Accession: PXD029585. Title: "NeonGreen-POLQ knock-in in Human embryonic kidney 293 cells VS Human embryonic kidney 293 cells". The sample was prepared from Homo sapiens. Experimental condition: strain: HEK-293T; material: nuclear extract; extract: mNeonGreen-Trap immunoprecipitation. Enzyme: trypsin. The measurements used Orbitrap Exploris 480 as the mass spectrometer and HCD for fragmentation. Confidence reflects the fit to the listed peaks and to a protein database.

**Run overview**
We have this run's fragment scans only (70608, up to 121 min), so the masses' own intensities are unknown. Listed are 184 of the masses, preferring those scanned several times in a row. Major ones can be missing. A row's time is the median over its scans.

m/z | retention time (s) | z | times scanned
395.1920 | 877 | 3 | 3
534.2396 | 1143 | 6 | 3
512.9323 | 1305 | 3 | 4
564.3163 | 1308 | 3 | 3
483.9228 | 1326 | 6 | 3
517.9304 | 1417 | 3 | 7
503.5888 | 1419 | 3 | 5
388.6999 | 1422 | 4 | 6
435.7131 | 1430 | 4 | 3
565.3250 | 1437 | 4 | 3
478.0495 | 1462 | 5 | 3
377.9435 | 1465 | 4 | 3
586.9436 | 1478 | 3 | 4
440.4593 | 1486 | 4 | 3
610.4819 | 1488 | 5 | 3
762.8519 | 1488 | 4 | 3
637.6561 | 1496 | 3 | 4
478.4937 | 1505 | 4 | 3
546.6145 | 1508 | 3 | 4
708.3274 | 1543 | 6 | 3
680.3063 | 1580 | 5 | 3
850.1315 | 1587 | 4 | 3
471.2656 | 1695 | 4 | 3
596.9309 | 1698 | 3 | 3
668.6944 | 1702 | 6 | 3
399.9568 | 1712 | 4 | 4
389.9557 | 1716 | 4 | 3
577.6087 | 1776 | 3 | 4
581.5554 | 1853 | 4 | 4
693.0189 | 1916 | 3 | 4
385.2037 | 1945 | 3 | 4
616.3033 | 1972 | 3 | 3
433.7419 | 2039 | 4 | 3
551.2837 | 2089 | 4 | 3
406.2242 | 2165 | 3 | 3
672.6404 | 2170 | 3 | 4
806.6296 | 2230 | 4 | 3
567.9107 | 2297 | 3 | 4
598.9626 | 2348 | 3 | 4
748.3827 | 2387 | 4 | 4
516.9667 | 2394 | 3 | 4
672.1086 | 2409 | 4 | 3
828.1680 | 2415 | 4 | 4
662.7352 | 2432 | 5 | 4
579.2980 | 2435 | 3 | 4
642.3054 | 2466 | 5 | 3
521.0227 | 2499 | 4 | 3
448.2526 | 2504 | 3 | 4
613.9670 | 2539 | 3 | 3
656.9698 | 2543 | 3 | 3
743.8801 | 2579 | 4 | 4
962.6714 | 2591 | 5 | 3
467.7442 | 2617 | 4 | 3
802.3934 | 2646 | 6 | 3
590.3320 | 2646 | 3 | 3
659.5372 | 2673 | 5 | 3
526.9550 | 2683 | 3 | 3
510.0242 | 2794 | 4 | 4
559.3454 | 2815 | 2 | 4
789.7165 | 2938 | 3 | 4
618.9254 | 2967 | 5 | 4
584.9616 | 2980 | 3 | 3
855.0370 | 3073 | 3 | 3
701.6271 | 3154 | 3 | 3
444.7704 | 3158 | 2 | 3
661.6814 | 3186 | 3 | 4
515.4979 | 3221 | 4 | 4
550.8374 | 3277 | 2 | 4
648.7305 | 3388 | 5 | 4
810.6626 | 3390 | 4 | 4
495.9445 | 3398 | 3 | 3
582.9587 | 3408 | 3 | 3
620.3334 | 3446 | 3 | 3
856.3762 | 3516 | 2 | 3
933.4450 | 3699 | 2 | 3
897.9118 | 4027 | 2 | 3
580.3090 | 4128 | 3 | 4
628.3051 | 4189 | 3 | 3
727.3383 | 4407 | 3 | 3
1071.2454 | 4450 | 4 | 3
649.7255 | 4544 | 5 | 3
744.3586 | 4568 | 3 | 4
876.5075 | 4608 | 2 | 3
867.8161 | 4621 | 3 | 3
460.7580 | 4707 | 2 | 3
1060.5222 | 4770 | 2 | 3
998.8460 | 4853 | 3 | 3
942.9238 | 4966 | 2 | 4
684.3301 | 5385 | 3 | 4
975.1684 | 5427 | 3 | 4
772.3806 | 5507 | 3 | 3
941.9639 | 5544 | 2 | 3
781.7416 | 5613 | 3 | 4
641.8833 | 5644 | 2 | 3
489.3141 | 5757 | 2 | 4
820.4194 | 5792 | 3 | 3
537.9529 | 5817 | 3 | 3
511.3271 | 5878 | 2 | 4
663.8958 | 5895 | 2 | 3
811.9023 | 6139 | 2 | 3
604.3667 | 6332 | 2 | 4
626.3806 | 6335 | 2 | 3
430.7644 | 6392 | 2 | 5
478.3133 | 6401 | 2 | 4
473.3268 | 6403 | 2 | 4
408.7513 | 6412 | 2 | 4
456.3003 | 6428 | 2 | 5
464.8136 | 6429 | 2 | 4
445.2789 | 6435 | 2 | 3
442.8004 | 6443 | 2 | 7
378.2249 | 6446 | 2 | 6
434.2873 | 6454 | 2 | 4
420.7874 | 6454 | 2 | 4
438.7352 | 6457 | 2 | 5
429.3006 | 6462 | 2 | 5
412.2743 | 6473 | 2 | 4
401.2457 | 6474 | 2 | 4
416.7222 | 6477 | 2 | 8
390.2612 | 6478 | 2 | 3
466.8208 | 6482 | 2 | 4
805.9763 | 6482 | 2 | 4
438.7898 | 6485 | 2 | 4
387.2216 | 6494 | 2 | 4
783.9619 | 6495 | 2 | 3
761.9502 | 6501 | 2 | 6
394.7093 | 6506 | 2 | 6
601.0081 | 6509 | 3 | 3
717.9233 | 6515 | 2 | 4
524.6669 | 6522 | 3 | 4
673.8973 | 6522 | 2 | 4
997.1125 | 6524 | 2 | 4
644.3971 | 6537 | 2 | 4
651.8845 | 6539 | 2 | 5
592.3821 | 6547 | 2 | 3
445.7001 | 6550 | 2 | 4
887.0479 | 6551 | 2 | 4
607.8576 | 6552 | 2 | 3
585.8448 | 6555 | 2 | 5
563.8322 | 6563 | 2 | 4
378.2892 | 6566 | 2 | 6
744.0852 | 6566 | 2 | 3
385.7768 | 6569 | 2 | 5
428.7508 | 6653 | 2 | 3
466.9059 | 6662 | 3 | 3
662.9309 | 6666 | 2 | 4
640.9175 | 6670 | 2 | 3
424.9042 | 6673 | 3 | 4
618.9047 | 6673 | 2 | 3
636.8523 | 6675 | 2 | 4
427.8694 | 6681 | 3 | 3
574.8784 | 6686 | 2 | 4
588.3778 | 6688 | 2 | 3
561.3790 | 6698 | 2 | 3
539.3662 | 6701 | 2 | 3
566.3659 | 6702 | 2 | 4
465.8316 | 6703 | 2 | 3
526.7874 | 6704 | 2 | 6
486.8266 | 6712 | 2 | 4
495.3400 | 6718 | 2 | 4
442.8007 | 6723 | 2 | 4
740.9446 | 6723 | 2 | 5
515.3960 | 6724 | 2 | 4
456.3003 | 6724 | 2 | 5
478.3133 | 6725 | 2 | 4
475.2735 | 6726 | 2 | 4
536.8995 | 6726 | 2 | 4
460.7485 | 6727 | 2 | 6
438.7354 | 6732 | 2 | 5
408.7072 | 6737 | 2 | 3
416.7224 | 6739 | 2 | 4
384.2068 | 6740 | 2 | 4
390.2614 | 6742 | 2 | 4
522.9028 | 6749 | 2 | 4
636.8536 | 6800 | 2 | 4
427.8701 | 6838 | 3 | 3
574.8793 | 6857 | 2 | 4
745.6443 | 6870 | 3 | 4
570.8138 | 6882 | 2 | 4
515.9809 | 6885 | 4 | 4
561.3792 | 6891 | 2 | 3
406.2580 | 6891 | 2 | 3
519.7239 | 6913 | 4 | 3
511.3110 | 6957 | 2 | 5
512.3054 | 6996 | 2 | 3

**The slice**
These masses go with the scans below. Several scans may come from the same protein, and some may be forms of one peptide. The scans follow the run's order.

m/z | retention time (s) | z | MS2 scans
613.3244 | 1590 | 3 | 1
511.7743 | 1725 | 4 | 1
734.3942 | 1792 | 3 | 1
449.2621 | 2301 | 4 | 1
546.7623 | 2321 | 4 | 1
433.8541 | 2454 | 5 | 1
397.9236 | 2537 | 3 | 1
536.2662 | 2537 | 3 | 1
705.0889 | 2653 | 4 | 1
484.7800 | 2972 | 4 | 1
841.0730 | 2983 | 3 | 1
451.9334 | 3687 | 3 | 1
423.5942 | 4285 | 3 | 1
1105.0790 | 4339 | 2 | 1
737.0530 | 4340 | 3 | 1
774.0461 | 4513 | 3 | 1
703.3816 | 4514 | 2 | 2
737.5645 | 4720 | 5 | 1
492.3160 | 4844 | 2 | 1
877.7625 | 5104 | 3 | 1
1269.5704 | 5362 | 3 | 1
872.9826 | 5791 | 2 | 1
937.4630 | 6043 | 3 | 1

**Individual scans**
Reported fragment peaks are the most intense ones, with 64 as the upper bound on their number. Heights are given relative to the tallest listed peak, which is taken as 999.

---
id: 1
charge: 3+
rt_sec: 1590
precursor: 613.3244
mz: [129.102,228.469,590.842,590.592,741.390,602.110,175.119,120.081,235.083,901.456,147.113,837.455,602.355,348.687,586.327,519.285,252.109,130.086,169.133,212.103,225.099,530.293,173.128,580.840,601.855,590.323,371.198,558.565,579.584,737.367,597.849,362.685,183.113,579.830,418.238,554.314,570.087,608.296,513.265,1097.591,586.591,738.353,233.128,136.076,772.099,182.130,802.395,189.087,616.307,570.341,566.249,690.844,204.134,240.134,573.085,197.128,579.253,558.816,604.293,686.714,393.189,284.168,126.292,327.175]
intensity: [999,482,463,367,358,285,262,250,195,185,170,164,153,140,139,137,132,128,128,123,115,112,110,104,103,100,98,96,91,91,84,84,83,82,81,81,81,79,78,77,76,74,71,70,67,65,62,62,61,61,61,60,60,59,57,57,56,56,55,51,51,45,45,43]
Interpreted peaks:
y1-H2O	129.10
y1-NH3	130.09
y1	147.11
b7-NH3(2+)	362.69
b7(2+)	371.20
b5-NH3	513.27
b5	530.29
b7	741.39
y7	802.40
y8-CH4SO	837.46
y8	901.46
Top candidate: KISSNPNPVVQM[+15.9949]SVGHK
Match confidence: fairly confident
Source protein: Extended synaptotagmin-2 (ESYT2, A0FGR8)

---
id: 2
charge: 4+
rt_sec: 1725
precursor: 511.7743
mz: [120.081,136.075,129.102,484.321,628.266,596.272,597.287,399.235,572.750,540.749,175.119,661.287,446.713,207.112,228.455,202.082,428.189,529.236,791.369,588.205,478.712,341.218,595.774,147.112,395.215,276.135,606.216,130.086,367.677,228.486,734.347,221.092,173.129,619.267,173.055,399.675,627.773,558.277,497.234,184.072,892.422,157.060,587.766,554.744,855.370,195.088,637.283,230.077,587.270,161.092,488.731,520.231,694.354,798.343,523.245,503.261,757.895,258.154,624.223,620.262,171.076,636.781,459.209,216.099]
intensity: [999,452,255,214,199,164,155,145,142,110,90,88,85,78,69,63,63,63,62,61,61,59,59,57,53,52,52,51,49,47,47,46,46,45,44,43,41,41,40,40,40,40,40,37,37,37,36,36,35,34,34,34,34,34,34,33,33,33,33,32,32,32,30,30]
Interpreted peaks:
immonium F	120.08
y1-H2O	129.10
y1-NH3	130.09
y1	147.11
b2-H2O	184.07
b2	202.08
b10-H2O(2+)	503.26
y14(2+)	757.90
Top candidate: SNSLKAPSTHVTKPSFSQK
Match confidence: tentative
Source protein: Rho GTPase-activating protein 21 (ARHGAP21, Q5T5U3), if the peptide is right

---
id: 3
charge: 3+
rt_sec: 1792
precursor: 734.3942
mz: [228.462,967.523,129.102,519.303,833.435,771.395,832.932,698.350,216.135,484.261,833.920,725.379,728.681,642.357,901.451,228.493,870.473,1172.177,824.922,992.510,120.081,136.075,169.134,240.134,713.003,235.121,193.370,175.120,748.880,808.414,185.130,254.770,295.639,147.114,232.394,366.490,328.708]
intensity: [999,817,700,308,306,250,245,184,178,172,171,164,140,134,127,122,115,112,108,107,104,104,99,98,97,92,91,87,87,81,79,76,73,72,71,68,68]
Interpreted peaks:
y1	175.12
b2	185.13
y8(2+)	484.26
b5-H2O	519.30
y5	642.36
y6	771.40
y15(2+)	832.93
y15(2+) 13C	833.44
y7	870.47
y16(2+)	901.45
y8	967.52
b10	992.51
Top candidate: ALSKHPSVGDNKPVELQPER
Match confidence: fairly confident
Source protein: Histone-lysine N-methyltransferase MECOM (MECOM, Q03112)

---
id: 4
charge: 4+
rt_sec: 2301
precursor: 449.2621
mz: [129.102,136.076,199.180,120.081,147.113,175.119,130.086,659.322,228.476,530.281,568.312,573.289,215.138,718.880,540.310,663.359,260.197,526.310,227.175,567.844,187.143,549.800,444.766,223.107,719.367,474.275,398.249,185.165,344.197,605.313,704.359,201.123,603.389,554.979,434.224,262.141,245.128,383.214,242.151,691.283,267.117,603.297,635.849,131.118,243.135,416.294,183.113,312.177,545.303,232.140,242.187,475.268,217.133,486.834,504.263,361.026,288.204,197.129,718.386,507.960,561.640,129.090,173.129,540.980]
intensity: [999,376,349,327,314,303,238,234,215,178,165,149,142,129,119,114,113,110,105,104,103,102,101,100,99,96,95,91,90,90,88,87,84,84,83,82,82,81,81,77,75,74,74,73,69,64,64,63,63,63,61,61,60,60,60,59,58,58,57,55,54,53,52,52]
Interpreted peaks:
immonium F	120.08
y1-H2O	129.10
y1-NH3	130.09
y1	147.11
a2	215.14
y2-H2O	242.19
b2	243.14
y2	260.20
precursor-H2O(4+)	444.77
y8(2+)	486.83
y5	603.39
b11-H2O(2+)	635.85
b12(2+)	718.39
Top candidate: LENHVNDIKKPFVIK
Match confidence: fairly confident
Source protein: Nesprin-2 (SYNE2, Q8WXH0)

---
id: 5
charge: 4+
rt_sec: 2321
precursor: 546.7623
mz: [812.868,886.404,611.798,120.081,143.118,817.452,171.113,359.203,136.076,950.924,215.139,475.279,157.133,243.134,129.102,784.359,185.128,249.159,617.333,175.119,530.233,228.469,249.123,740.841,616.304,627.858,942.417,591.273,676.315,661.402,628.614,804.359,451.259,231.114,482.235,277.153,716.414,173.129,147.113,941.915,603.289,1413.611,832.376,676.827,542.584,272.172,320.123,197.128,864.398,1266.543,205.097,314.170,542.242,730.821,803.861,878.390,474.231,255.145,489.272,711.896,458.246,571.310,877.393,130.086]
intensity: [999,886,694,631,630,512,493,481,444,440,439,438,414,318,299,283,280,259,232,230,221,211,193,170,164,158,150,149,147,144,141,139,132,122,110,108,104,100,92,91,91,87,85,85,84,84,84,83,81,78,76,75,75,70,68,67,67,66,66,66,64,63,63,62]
Interpreted peaks:
immonium F	120.08
a2	143.12
internal-AL-CO	157.13
b2	171.11
y1	175.12
internal-AL	185.13
internal-FG	205.10
internal-LE-CO	215.14
internal-LE	243.13
y2-NH3	255.15
y2	272.17
internal-ALE	314.17
y3	359.20
y4	474.23
y15(3+)	542.24
y16(3+)	591.27
y11-NH3(2+)	603.29
y11(2+)	611.80
y6	616.30
b6	617.33
y12(2+)	676.32
b12(2+)	676.83
y13(2+)	740.84
y14(2+)	784.36
y15-H2O(2+)	803.86
y15-NH3(2+)	804.36
y15(2+)	812.87
y8	832.38
y16-H2O(2+)	877.39
y16(2+)	886.40
y17-H2O(2+)	941.92
y17-NH3(2+)	942.42
y17(2+)	950.92
Top candidate: VALEFGSEEPRHSEAADSPR
Match confidence: confident
Source protein: Transcription termination factor 2 (TTF2, Q9UNY4)

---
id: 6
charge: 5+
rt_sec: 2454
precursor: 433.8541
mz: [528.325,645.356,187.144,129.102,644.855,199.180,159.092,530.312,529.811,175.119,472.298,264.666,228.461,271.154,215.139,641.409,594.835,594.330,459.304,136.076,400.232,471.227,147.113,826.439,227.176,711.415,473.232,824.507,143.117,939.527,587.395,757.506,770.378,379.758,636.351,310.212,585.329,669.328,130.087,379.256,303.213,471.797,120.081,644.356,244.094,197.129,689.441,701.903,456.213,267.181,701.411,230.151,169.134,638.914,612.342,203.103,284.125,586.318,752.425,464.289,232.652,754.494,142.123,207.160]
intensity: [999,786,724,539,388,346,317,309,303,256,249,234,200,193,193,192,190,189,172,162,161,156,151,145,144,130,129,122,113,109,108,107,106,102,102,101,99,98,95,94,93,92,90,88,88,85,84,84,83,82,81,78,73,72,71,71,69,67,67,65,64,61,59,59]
Interpreted peaks:
y1-H2O	129.10
y1-NH3	130.09
y1	147.11
b2	230.15
y4(2+)	264.67
y2	303.21
internal-PLV	310.21
b4-NH3	456.21
b4	473.23
y4	528.33
b5	586.32
y11(2+)	638.91
y5	641.41
y12(2+)	689.44
y6	754.49
Top candidate: TKDQLDSTGRPLVILPQRK
Match confidence: confident
Source protein: Transcription termination factor 2 (TTF2, Q9UNY4)

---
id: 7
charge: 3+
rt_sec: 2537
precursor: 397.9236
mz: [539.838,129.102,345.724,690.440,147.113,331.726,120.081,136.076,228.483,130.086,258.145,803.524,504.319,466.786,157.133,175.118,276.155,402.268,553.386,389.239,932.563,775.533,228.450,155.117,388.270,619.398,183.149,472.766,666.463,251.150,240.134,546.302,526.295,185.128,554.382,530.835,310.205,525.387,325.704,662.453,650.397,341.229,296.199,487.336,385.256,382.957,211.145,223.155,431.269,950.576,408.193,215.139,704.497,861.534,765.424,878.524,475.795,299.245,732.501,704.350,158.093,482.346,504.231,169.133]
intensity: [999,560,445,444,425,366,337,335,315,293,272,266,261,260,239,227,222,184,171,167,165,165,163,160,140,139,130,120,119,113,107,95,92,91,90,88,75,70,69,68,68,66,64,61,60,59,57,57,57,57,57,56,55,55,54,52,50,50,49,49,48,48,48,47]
Interpreted peaks:
y1-H2O	129.10
y1-NH3	130.09
y1	147.11
a2	157.13
b2	185.13
y2-H2O	258.15
y2	276.16
internal-ALR	341.23
y3	389.24
b7(2+)	402.27
internal-LRVL	482.35
y8(2+)	504.32
a5	525.39
y4	526.30
y9-H2O(2+)	530.84
y9(2+)	539.84
b5	553.39
b6	666.46
a7	775.53
b7	803.52
Top candidate: IALRVLHLEK
Match confidence: confident
Source protein: Extended synaptotagmin-2 (ESYT2, A0FGR8)

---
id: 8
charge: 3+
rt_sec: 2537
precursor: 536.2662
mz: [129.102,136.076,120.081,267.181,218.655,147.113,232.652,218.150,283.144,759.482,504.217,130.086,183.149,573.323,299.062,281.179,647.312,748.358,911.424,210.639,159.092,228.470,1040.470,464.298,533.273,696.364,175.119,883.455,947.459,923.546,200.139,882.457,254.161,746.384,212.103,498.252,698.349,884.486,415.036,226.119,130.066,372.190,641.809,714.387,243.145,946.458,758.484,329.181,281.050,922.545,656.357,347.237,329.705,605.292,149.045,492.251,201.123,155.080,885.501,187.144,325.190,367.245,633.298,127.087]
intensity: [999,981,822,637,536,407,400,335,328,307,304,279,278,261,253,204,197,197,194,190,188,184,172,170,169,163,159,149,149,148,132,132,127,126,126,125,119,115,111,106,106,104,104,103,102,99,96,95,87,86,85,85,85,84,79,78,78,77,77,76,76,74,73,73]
Interpreted peaks:
y1-H2O	129.10
y1-NH3	130.09
immonium Y	136.08
y1	147.11
immonium W	159.09
y2-H2O	200.14
y2-NH3	201.12
b3	212.10
y2	218.15
b4	325.19
y3-H2O	329.18
internal-NKE	372.19
y12(3+)	498.25
y4	533.27
y10-NH3(2+)	633.30
y10(2+)	641.81
y5	647.31
b7	696.36
y11(2+)	698.35
y6	748.36
y7	911.42
y8	1040.47
Top candidate: GGPLNKEYTNWEAK
Match confidence: confident
Source protein: Transcription termination factor 2 (TTF2, Q9UNY4)
Further peaks fit a co-eluting peptide: LPRPPPPEM[+15.9949]PESLK (3+, m/z 535.29): b3 367.25, b4 464.30, y5 573.32, y8 946.46

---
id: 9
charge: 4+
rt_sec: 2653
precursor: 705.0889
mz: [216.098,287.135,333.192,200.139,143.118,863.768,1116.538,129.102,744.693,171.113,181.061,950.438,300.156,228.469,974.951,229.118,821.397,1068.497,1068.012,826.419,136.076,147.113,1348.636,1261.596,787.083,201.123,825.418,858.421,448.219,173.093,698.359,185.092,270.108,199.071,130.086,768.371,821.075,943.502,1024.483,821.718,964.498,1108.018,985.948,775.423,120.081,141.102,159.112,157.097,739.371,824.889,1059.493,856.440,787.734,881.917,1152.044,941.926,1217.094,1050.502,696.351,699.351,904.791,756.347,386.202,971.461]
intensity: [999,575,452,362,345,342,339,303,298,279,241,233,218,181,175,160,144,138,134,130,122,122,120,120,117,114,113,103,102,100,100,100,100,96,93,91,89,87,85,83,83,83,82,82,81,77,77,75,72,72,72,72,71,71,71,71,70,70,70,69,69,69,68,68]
Interpreted peaks:
y1-H2O	129.10
y1-NH3	130.09
immonium Y	136.08
internal-AV-CO	143.12
y1	147.11
internal-PS-CO	157.10
internal-AV	171.11
internal-PS	185.09
b2-NH3	199.07
internal-VE-CO	201.12
b2	216.10
internal-VE	229.12
b3-NH3	270.11
b3	287.14
internal-AVE	300.16
y2	333.19
b4	386.20
y3	448.22
y5	698.36
y19(3+)	744.69
y12(2+)	756.35
y20(3+)	768.37
y13(2+)	824.89
y6	826.42
y14(2+)	881.92
y16(2+)	974.95
y17(2+)	1024.48
y8	1050.50
y18-NH3(2+)	1059.49
y18(2+)	1068.01
y19-NH3(2+)	1108.02
y19(2+)	1116.54
y20(2+)	1152.04
y10	1261.60
y11	1348.64
Top candidate: SQAVEAPSVSVNHYSPNSHQHIDWK
Match confidence: confident
Source protein: Rho GTPase-activating protein 21 (ARHGAP21, Q5T5U3)

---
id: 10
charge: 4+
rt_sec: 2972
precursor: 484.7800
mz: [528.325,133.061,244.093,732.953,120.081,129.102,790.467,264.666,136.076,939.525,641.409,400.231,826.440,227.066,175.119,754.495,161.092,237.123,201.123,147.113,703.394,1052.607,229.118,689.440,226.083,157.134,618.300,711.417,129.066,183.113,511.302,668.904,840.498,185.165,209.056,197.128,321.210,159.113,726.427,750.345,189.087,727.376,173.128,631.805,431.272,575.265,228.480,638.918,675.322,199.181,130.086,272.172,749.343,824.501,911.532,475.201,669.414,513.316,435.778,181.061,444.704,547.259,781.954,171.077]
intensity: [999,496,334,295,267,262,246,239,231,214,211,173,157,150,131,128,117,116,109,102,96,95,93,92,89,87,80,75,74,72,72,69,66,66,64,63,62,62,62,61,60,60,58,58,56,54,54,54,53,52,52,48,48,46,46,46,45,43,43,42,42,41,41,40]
Relative to scan 6, this peptide measures about 229.14 Da lighter. The peaks in common include that scan's y1, y4, y4(2+), y5, y6, y11(2+) and y12(2+). Moved by the same mass: that scan's b4 to 244.09 (b2 here).
Interpreted peaks:
y1-H2O	129.10
y1-NH3	130.09
y1	147.11
internal-ST-CO	161.09
internal-ST-H2O	171.08
internal-ST	189.09
internal-LD-CO	201.12
b2-H2O	226.08
b2-NH3	227.07
internal-LD	229.12
b2	244.09
y4(2+)	264.67
y5(2+)	321.21
y3	431.27
y4-NH3	511.30
y4	528.33
y11(2+)	638.92
y5	641.41
y12(2+)	689.44
y13(2+)	732.95
y6	754.50
y14-NH3(2+)	781.95
y14(2+)	790.47
Top candidate: DQLDSTGRPLVILPQRK
Match confidence: confident
Source protein: Transcription termination factor 2 (TTF2, Q9UNY4)

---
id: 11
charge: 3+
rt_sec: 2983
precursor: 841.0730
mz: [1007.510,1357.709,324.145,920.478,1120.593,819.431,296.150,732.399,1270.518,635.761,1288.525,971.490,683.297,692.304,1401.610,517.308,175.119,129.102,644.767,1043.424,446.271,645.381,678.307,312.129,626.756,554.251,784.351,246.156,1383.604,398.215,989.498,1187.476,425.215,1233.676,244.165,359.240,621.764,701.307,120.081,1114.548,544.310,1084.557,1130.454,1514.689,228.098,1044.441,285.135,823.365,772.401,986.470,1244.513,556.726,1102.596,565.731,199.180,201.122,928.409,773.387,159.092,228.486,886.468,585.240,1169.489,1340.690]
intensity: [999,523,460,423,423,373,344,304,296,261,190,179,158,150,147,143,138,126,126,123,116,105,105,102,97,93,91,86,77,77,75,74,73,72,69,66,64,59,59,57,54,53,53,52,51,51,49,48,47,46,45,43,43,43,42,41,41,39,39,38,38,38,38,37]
Interpreted peaks:
y1	175.12
internal-LS	201.12
y2	246.16
b3	312.13
y3	359.24
b4	425.22
y4	446.27
y5	517.31
b5	554.25
b11-H2O(2+)	556.73
b11(2+)	565.73
b12-H2O(2+)	585.24
b13-H2O(2+)	635.76
b13(2+)	644.77
b6	683.30
b14-H2O(2+)	692.30
b14(2+)	701.31
y7	732.40
b7	784.35
y8	819.43
y9	920.48
y10-H2O	989.50
y10	1007.51
b10	1043.42
y11	1120.59
b11	1130.45
b12	1187.48
y12	1233.68
b13-H2O	1270.52
b13	1288.53
b14-H2O	1383.60
b14	1401.61
b15	1514.69
Top candidate: SSHLEETGSDSGTLLSTSSQASLAR
Match confidence: confident
Source protein: Rho GTPase-activating protein 21 (ARHGAP21, Q5T5U3)

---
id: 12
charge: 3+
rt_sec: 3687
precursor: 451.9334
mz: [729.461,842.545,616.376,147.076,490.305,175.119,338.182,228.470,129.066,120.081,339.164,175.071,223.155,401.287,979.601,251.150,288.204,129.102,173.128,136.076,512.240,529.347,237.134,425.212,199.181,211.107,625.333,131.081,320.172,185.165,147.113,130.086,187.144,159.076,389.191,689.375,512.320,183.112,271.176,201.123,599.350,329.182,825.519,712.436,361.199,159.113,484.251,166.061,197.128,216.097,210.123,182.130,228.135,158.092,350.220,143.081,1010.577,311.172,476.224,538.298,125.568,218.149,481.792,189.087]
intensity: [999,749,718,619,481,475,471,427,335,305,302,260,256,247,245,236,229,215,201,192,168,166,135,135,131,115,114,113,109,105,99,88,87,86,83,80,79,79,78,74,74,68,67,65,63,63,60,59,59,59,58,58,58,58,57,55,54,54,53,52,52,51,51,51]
Interpreted peaks:
a2	147.08
y1-NH3	158.09
internal-TV-CO	173.13
b2	175.07
y1	175.12
internal-TV-H2O	183.11
internal-ST	189.09
internal-TV	201.12
internal-SQ	216.10
internal-HI-CO	223.16
internal-VH	237.13
internal-HI	251.15
y2-NH3	271.18
y2	288.20
internal-LSQ-H2O	311.17
internal-TVH-H2O	320.17
internal-LSQ	329.18
internal-TVH	338.18
internal-VHI	350.22
y3	401.29
internal-STVH	425.21
y8-NH3(2+)	481.79
a5	484.25
y8(2+)	490.31
b5	512.24
y4-NH3	512.32
y4	529.35
y5-NH3	599.35
y5	616.38
b6	625.33
y6-NH3	712.44
y6	729.46
y7-NH3	825.52
y7	842.55
y8	979.60
Top candidate: SSTVHILSQLLR
Match confidence: confident
Source protein: Transcription termination factor 2 (TTF2, Q9UNY4)

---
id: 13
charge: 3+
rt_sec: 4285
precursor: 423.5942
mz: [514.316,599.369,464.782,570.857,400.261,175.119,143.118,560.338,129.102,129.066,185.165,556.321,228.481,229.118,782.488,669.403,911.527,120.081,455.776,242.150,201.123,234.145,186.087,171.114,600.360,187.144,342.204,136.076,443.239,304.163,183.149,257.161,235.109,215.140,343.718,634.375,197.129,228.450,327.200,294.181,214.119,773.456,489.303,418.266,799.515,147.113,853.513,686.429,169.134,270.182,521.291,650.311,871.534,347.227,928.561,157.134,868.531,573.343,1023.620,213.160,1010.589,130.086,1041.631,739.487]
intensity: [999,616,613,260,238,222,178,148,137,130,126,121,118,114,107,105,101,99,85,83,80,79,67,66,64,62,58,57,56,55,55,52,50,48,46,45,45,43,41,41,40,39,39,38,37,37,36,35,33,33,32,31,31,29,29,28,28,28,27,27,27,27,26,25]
Interpreted peaks:
b2	129.07
internal-GL-CO	143.12
internal-GL	171.11
y1	175.12
internal-LV-CO	185.17
internal-VE-CO	201.12
internal-LV	213.16
internal-VE	229.12
b3	242.15
internal-GLV	270.18
y2	304.16
internal-LVE	342.20
y5(2+)	343.72
y6(2+)	400.26
y3-NH3	443.24
y7-H2O(2+)	455.78
y7(2+)	464.78
y8(2+)	514.32
y4-NH3	556.32
y9(2+)	570.86
y4	573.34
y10(2+)	599.37
y5-NH3	669.40
y5	686.43
y6-NH3	782.49
y6	799.52
y7-NH3	911.53
y7	928.56
y8-NH3	1010.59
Top candidate: AGLVELLLRER
Match confidence: confident
Source protein: Beta-2-syntrophin (SNTB2, Q13425)

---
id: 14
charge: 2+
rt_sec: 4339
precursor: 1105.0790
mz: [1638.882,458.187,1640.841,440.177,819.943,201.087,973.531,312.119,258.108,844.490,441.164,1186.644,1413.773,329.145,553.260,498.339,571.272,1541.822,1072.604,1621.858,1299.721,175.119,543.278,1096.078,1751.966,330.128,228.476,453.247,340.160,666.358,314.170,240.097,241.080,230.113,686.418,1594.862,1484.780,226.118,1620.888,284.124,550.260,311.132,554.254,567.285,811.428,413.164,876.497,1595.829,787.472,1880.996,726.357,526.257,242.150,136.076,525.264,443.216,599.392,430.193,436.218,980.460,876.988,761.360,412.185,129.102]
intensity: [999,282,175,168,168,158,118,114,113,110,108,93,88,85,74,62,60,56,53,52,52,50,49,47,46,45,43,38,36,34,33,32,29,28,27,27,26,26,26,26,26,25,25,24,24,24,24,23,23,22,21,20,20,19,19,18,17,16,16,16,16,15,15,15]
Interpreted peaks:
y1	175.12
internal-EA	201.09
internal-PGA	226.12
a2	230.11
b2-H2O	240.10
b2-NH3	241.08
b2	258.11
b3-H2O	311.13
b3-NH3	312.12
internal-AEI	314.17
b3	329.15
internal-EAE	330.13
internal-PGAN	340.16
a4	430.19
b4-H2O	440.18
b4-NH3	441.16
internal-EAEI	443.22
internal-PGANL	453.25
b4	458.19
y4	498.34
a5	543.28
b5-H2O	553.26
internal-PGANLN	567.29
b5	571.27
y5	599.39
y6	686.42
y7	787.47
y16-NH3(2+)	811.43
y16(2+)	819.94
y8	844.49
y17(2+)	876.50
y9	973.53
y10	1072.60
precursor-H2O(2+)	1096.08
y11	1186.64
y12	1299.72
y13	1413.77
y15	1541.82
y16-H2O	1620.89
y16-NH3	1621.86
y16	1638.88
y17	1751.97
y18	1881.00
Top candidate: QEAEIPGANLNVEGTSTPLLR
Match confidence: confident
Source protein: Transcription termination factor 2 (TTF2, Q9UNY4)

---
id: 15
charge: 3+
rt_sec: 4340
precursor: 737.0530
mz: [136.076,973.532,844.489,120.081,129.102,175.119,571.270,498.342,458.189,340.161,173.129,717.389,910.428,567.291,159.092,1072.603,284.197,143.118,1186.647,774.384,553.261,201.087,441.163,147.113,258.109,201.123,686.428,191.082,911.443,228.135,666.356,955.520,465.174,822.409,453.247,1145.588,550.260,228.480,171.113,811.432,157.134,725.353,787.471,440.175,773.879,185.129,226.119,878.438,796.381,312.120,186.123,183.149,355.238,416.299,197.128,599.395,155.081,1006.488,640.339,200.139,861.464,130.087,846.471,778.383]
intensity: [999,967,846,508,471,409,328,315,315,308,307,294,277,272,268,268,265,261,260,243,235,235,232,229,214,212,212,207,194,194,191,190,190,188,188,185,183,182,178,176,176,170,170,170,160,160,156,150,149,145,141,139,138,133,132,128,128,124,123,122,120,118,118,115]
The same neutral mass as scan 14, at another charge and at about the same time. Shared peaks include scan 14's y4, y5, y6, y7, y8, y9, y10 and y11.
Interpreted peaks:
internal-PG	155.08
y1	175.12
internal-NL-CO	200.14
internal-EA	201.09
internal-PGA	226.12
internal-NL	228.14
b2	258.11
b3-NH3	312.12
internal-PGAN	340.16
b4-H2O	440.18
b4-NH3	441.16
internal-PGANL	453.25
b4	458.19
y4	498.34
b5-H2O	553.26
internal-PGANLN	567.29
b5	571.27
y5	599.40
y6	686.43
b7	725.35
b8-H2O	778.38
y7	787.47
b8	796.38
y16-NH3(2+)	811.43
y8	844.49
b9	910.43
y9-H2O	955.52
y9	973.53
b10-NH3	1006.49
y10	1072.60
y11	1186.65
Top candidate: QEAEIPGANLNVEGTSTPLLR
Match confidence: confident
Source protein: Transcription termination factor 2 (TTF2, Q9UNY4)

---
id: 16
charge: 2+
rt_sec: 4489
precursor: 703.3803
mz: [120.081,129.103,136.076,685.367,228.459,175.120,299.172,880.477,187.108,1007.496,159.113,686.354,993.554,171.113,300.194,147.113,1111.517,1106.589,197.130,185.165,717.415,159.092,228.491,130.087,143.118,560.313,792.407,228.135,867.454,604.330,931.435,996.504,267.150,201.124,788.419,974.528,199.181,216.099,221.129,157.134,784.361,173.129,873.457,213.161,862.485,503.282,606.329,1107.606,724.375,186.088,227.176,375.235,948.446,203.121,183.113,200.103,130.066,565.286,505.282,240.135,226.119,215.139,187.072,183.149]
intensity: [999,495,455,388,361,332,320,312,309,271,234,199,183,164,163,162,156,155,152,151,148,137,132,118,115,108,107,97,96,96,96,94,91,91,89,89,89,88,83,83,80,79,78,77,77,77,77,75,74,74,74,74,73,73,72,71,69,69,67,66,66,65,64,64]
Interpreted peaks:
y1-H2O	129.10
y1-NH3	130.09
y1	147.11
immonium W	159.09
a2	159.11
b2	187.11
b3	300.19
y4	505.28
y5	606.33
y6	792.41
y8	1007.50
Top candidate: SVIVSQWTNMLK
Match confidence: confident
Source protein: Transcription termination factor 2 (TTF2, Q9UNY4)
Further peaks fit a co-eluting peptide: LGQLLYLTNLEK (2+, m/z 702.91): b2 171.11, b3 299.17, y4 503.28, y5 604.33, y6 717.42, y7 880.48

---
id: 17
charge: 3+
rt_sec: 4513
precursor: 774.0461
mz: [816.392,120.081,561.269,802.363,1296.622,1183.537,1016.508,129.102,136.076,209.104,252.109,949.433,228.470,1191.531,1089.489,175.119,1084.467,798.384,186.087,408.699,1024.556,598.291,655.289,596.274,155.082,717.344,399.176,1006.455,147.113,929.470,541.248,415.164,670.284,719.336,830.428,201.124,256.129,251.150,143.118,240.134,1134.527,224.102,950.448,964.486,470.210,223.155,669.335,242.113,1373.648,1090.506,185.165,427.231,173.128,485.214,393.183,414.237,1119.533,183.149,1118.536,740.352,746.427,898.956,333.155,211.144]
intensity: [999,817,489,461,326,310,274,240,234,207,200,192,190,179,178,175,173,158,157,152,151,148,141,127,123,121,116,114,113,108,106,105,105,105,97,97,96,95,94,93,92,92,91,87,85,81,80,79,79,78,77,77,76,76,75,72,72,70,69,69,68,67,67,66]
Interpreted peaks:
immonium F	120.08
y1-H2O	129.10
y1	147.11
internal-PG	155.08
internal-IS-CO	173.13
internal-LP-CO	183.15
internal-GQ	186.09
internal-IS	201.12
internal-LP	211.14
y4-NH3(2+)	224.10
b2	252.11
internal-PGT	256.13
internal-FGQ	333.16
y3	393.18
b3	399.18
y8(2+)	408.70
internal-PAMD	415.16
b4	470.21
b5	541.25
y5	561.27
b12(2+)	596.27
b7	655.29
y7	719.34
y8-H2O	798.38
b8	802.36
y8	816.39
y9	929.47
b9	949.43
b20(2+)	964.49
b10	1006.46
y10	1016.51
b11	1134.53
b12	1191.53
b14-H2O	1373.65
Top candidate: NHFAAGGFFGQGISLPGTPAMDK
Match confidence: confident
Source protein: Histone-lysine N-methyltransferase MECOM (MECOM, Q03112)

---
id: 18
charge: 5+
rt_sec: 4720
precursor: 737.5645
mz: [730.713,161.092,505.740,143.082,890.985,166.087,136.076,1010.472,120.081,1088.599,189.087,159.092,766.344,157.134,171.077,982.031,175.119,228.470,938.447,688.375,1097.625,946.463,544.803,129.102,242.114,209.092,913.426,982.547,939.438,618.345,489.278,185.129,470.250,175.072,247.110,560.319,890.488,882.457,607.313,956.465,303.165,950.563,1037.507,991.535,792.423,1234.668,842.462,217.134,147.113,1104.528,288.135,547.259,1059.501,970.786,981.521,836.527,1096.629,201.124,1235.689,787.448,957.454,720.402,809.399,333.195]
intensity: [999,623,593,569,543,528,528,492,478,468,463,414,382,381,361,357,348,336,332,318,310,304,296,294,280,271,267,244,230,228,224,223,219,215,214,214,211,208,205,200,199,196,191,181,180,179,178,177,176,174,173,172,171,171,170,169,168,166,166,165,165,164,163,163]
Interpreted peaks:
immonium F	120.08
y1-H2O	129.10
y1	147.11
immonium W	159.09
a2	161.09
b2-H2O	171.08
b2	189.09
b3-H2O	242.11
y2	333.20
y3	470.25
y9(2+)	544.80
y4	607.31
y5	720.40
y8	991.54
y9	1088.60
y29(3+)	1104.53
Top candidate: STALTWLSKDDSCDFTSHGTLIICPASLIHHWK
Match confidence: fairly confident
Source protein: Transcription termination factor 2 (TTF2, Q9UNY4)

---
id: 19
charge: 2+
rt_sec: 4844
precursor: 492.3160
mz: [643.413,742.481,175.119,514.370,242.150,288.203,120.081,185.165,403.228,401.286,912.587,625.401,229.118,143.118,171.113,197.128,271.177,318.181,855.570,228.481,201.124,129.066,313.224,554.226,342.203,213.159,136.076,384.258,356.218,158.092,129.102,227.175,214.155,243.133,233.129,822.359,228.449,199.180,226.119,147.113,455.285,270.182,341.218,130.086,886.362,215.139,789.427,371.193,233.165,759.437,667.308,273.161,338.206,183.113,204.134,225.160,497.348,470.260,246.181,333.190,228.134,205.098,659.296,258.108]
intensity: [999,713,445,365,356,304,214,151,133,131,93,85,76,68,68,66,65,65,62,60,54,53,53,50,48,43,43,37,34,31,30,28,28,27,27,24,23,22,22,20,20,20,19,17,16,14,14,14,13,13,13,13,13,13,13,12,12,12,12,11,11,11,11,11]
Against scan 13, the neutral mass is about 285.14 Da lighter. Recurring here: that scan's b2, b3 and y1. Shifted by that mass: that scan's y4 to 288.20 (y2 here), y5 to 401.29 (y3 here), y6 to 514.37 (y4 here), y7 to 643.41 (y5 here).
Interpreted peaks:
b2	129.07
internal-GL-CO	143.12
y1-NH3	158.09
internal-GL	171.11
y1	175.12
internal-LV-CO	185.17
internal-LL-CO	199.18
internal-VE-CO	201.12
internal-LV	213.16
a3	214.16
internal-EL-CO	215.14
internal-LL	227.18
internal-VE	229.12
b3	242.15
internal-EL	243.13
internal-GLV	270.18
y2-NH3	271.18
y2	288.20
a4	313.22
internal-ELL-H2O	338.21
b4	341.22
internal-LVE	342.20
internal-ELL	356.22
y3-NH3	384.26
y3	401.29
internal-LVEL	455.29
b5	470.26
y4-NH3	497.35
y4	514.37
y5-H2O	625.40
y5	643.41
y6	742.48
y7	855.57
y8	912.59
Top candidate: AGLVELLLR
Match confidence: confident
Source protein: Beta-2-syntrophin (SNTB2, Q13425)

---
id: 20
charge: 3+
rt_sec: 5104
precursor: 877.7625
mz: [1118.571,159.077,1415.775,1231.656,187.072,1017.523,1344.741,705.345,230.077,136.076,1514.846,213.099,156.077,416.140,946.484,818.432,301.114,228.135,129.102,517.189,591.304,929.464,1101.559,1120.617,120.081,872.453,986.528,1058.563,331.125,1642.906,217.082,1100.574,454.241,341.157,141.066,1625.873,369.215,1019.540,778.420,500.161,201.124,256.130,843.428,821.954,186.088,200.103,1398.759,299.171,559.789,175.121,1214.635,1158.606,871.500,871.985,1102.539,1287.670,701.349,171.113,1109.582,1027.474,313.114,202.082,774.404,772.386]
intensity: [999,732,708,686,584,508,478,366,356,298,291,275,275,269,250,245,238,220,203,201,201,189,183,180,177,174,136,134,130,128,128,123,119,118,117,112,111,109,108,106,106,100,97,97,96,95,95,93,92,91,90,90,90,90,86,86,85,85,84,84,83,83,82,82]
Interpreted peaks:
y1	175.12
y10(2+)	559.79
y10	1118.57
y11-NH3	1214.64
y11	1231.66
Top candidate: KRGESEEPSSPQSLCHLVAPGHER at M+1
Match confidence: tentative
Source protein: Nesprin-2 (SYNE2, Q8WXH0), if the peptide is right

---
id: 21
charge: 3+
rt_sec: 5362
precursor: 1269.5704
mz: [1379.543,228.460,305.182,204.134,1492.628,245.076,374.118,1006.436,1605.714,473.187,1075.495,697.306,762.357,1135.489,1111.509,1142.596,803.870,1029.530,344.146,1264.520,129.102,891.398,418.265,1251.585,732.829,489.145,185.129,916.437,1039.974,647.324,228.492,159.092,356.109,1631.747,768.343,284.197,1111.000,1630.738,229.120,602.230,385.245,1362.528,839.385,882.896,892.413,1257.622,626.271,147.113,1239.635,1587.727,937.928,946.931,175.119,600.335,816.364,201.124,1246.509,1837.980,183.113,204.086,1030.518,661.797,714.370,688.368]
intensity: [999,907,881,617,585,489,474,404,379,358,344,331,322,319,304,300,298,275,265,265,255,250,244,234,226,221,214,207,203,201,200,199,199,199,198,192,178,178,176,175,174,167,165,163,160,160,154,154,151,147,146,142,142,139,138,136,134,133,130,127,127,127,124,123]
Interpreted peaks:
y1-H2O	129.10
y1	147.11
b2	185.13
y4-NH3(2+)	201.12
y2	204.13
internal-DL	229.12
internal-DE	245.08
b3	284.20
y3	305.18
internal-LDD	344.15
internal-DEE-H2O	356.11
internal-DEE	374.12
b4	385.25
y4	418.27
internal-LDDE	473.19
internal-DDEE	489.15
b6	600.34
b7	714.37
y7	762.36
y8	891.40
b9	916.44
y9	1006.44
b10	1029.53
b11	1142.60
y11-H2O	1246.51
b12	1257.62
y11	1264.52
y12-NH3	1362.53
y12	1379.54
y13	1492.63
y14	1605.71
b15	1630.74
b15 13C	1631.75
Top candidate: ALVTSQNSDLLDDEEVEDEVLLDEEDEDNDITGK
Match confidence: confident
Source protein: Histone-lysine N-methyltransferase MECOM (MECOM, Q03112)

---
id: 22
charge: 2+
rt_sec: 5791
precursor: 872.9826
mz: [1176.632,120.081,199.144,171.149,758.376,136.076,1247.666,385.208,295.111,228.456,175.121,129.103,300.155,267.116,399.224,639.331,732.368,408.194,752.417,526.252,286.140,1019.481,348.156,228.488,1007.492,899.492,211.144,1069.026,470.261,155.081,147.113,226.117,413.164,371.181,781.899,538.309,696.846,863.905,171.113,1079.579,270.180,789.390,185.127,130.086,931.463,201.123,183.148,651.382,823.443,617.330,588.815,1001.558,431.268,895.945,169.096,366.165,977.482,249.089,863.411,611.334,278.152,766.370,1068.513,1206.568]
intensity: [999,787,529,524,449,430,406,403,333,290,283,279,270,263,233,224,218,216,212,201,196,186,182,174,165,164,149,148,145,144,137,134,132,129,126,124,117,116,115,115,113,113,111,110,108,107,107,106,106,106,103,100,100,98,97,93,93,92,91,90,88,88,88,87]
Interpreted peaks:
immonium F	120.08
y1-H2O	129.10
y1-NH3	130.09
y1	147.11
a2	171.15
b2	199.14
internal-APG	226.12
b3	270.18
y2	278.15
internal-VAD	286.14
internal-ADI	300.16
b4	385.21
internal-VADI	399.22
y3-NH3	408.19
internal-PGEE	413.16
internal-PGEEL	526.25
y4	538.31
y10(2+)	588.82
internal-PGEELL	639.33
y5	651.38
y15(2+)	823.44
y9	1079.58
y10	1176.63
y11	1247.67
Top candidate: VVADIAPGEELLLFMK
Match confidence: confident
Source protein: Histone-lysine N-methyltransferase MECOM (MECOM, Q03112)

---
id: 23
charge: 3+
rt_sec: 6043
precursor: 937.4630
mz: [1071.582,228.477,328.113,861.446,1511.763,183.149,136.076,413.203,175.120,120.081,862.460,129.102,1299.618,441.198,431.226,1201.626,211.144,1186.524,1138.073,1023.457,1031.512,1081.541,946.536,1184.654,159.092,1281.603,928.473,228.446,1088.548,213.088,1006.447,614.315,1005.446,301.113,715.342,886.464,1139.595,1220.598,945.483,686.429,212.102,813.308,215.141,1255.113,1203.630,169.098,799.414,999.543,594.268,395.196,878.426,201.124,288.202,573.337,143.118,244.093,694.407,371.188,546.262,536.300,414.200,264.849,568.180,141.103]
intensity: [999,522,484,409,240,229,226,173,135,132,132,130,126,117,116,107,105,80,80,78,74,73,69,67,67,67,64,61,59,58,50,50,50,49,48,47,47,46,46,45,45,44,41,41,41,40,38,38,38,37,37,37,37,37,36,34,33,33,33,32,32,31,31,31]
Interpreted peaks:
immonium F	120.08
immonium Y	136.08
internal-AP-CO	141.10
internal-AP	169.10
y1	175.12
internal-PI-CO	183.15
internal-PI	211.14
internal-PD	213.09
y2	288.20
internal-PDD	328.11
y7(2+)	431.23
internal-IPDD	441.20
y9(2+)	536.30
b7-H3PO4	715.34
b7	813.31
y7	861.45
y17(2+)	999.54
b9-H2O	1005.45
b9-NH3	1006.45
b9	1023.46
y9	1071.58
b10-H3PO4	1088.55
y10	1184.65
b10	1186.52
b11-H3PO4	1201.63
b11-H2O	1281.60
b11	1299.62
y13	1511.76
Top candidate: EGS[+79.9663]PYKAPIYIPDDIPIPAEFELR
Match confidence: fairly confident
Source protein: Histone-lysine N-methyltransferase MECOM (MECOM, Q03112)

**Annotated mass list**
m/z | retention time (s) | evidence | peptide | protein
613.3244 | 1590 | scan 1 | KISSNPNPVVQM[+15.9949]SVGHK | ESYT2
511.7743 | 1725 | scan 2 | SNSLKAPSTHVTKPSFSQK (uncertain) | ARHGAP21, if the peptide is right
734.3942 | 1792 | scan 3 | ALSKHPSVGDNKPVELQPER | MECOM
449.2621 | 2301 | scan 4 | LENHVNDIKKPFVIK | SYNE2
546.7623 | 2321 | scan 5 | VALEFGSEEPRHSEAADSPR | TTF2
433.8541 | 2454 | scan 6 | TKDQLDSTGRPLVILPQRK | TTF2
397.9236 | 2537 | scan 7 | IALRVLHLEK | ESYT2
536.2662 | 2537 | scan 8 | GGPLNKEYTNWEAK | TTF2
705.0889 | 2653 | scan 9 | SQAVEAPSVSVNHYSPNSHQHIDWK | ARHGAP21
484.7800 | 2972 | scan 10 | DQLDSTGRPLVILPQRK | TTF2
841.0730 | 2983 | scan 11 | SSHLEETGSDSGTLLSTSSQASLAR | ARHGAP21
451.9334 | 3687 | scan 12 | SSTVHILSQLLR | TTF2
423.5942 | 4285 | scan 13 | AGLVELLLRER | SNTB2
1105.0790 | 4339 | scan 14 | QEAEIPGANLNVEGTSTPLLR | TTF2
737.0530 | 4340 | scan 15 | QEAEIPGANLNVEGTSTPLLR | TTF2
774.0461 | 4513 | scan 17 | NHFAAGGFFGQGISLPGTPAMDK | MECOM
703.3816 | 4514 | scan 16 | SVIVSQWTNMLK | TTF2
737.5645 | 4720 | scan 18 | STALTWLSKDDSCDFTSHGTLIICPASLIHHWK | TTF2
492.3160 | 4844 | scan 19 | AGLVELLLR | SNTB2
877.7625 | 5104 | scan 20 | KRGESEEPSSPQSLCHLVAPGHER at M+1 (uncertain) | SYNE2, if the peptide is right
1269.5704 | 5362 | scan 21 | ALVTSQNSDLLDDEEVEDEVLLDEEDEDNDITGK | MECOM
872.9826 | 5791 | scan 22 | VVADIAPGEELLLFMK | MECOM
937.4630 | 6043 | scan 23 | EGS[+79.9663]PYKAPIYIPDDIPIPAEFELR | MECOM

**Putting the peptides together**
- Scans 1 and 7: 2 peptides of Extended synaptotagmin-2 (ESYT2, A0FGR8). These scans cover residues 553-569 and 650-659 of its 921 residues.
- Scans 3, 17, 21, 22 and 23: 5 peptides of Histone-lysine N-methyltransferase MECOM (MECOM, Q03112). These scans cover residues 60-83, 175-190, 431-453, 544-563 and 1057-1090 of its 1230 residues.
- Scans 5, 6, 8, 10, 12, 14, 15, 16 and 18: 8 peptides of Transcription termination factor 2 (TTF2, Q9UNY4). These scans cover residues 278-291, 625-657, 708-728, 821-839, 891-922 and 1012-1023 of its 1162 residues.
- Scans 9 and 11: 2 peptides of Rho GTPase-activating protein 21 (ARHGAP21, Q5T5U3). These scans cover residues 363-387 and 1536-1560 of its 1958 residues. Scan 2 may belong here too.
- Scans 13 and 19: 2 peptides of Beta-2-syntrophin (SNTB2, Q13425). These scans cover residues 25-35 of its 540 residues.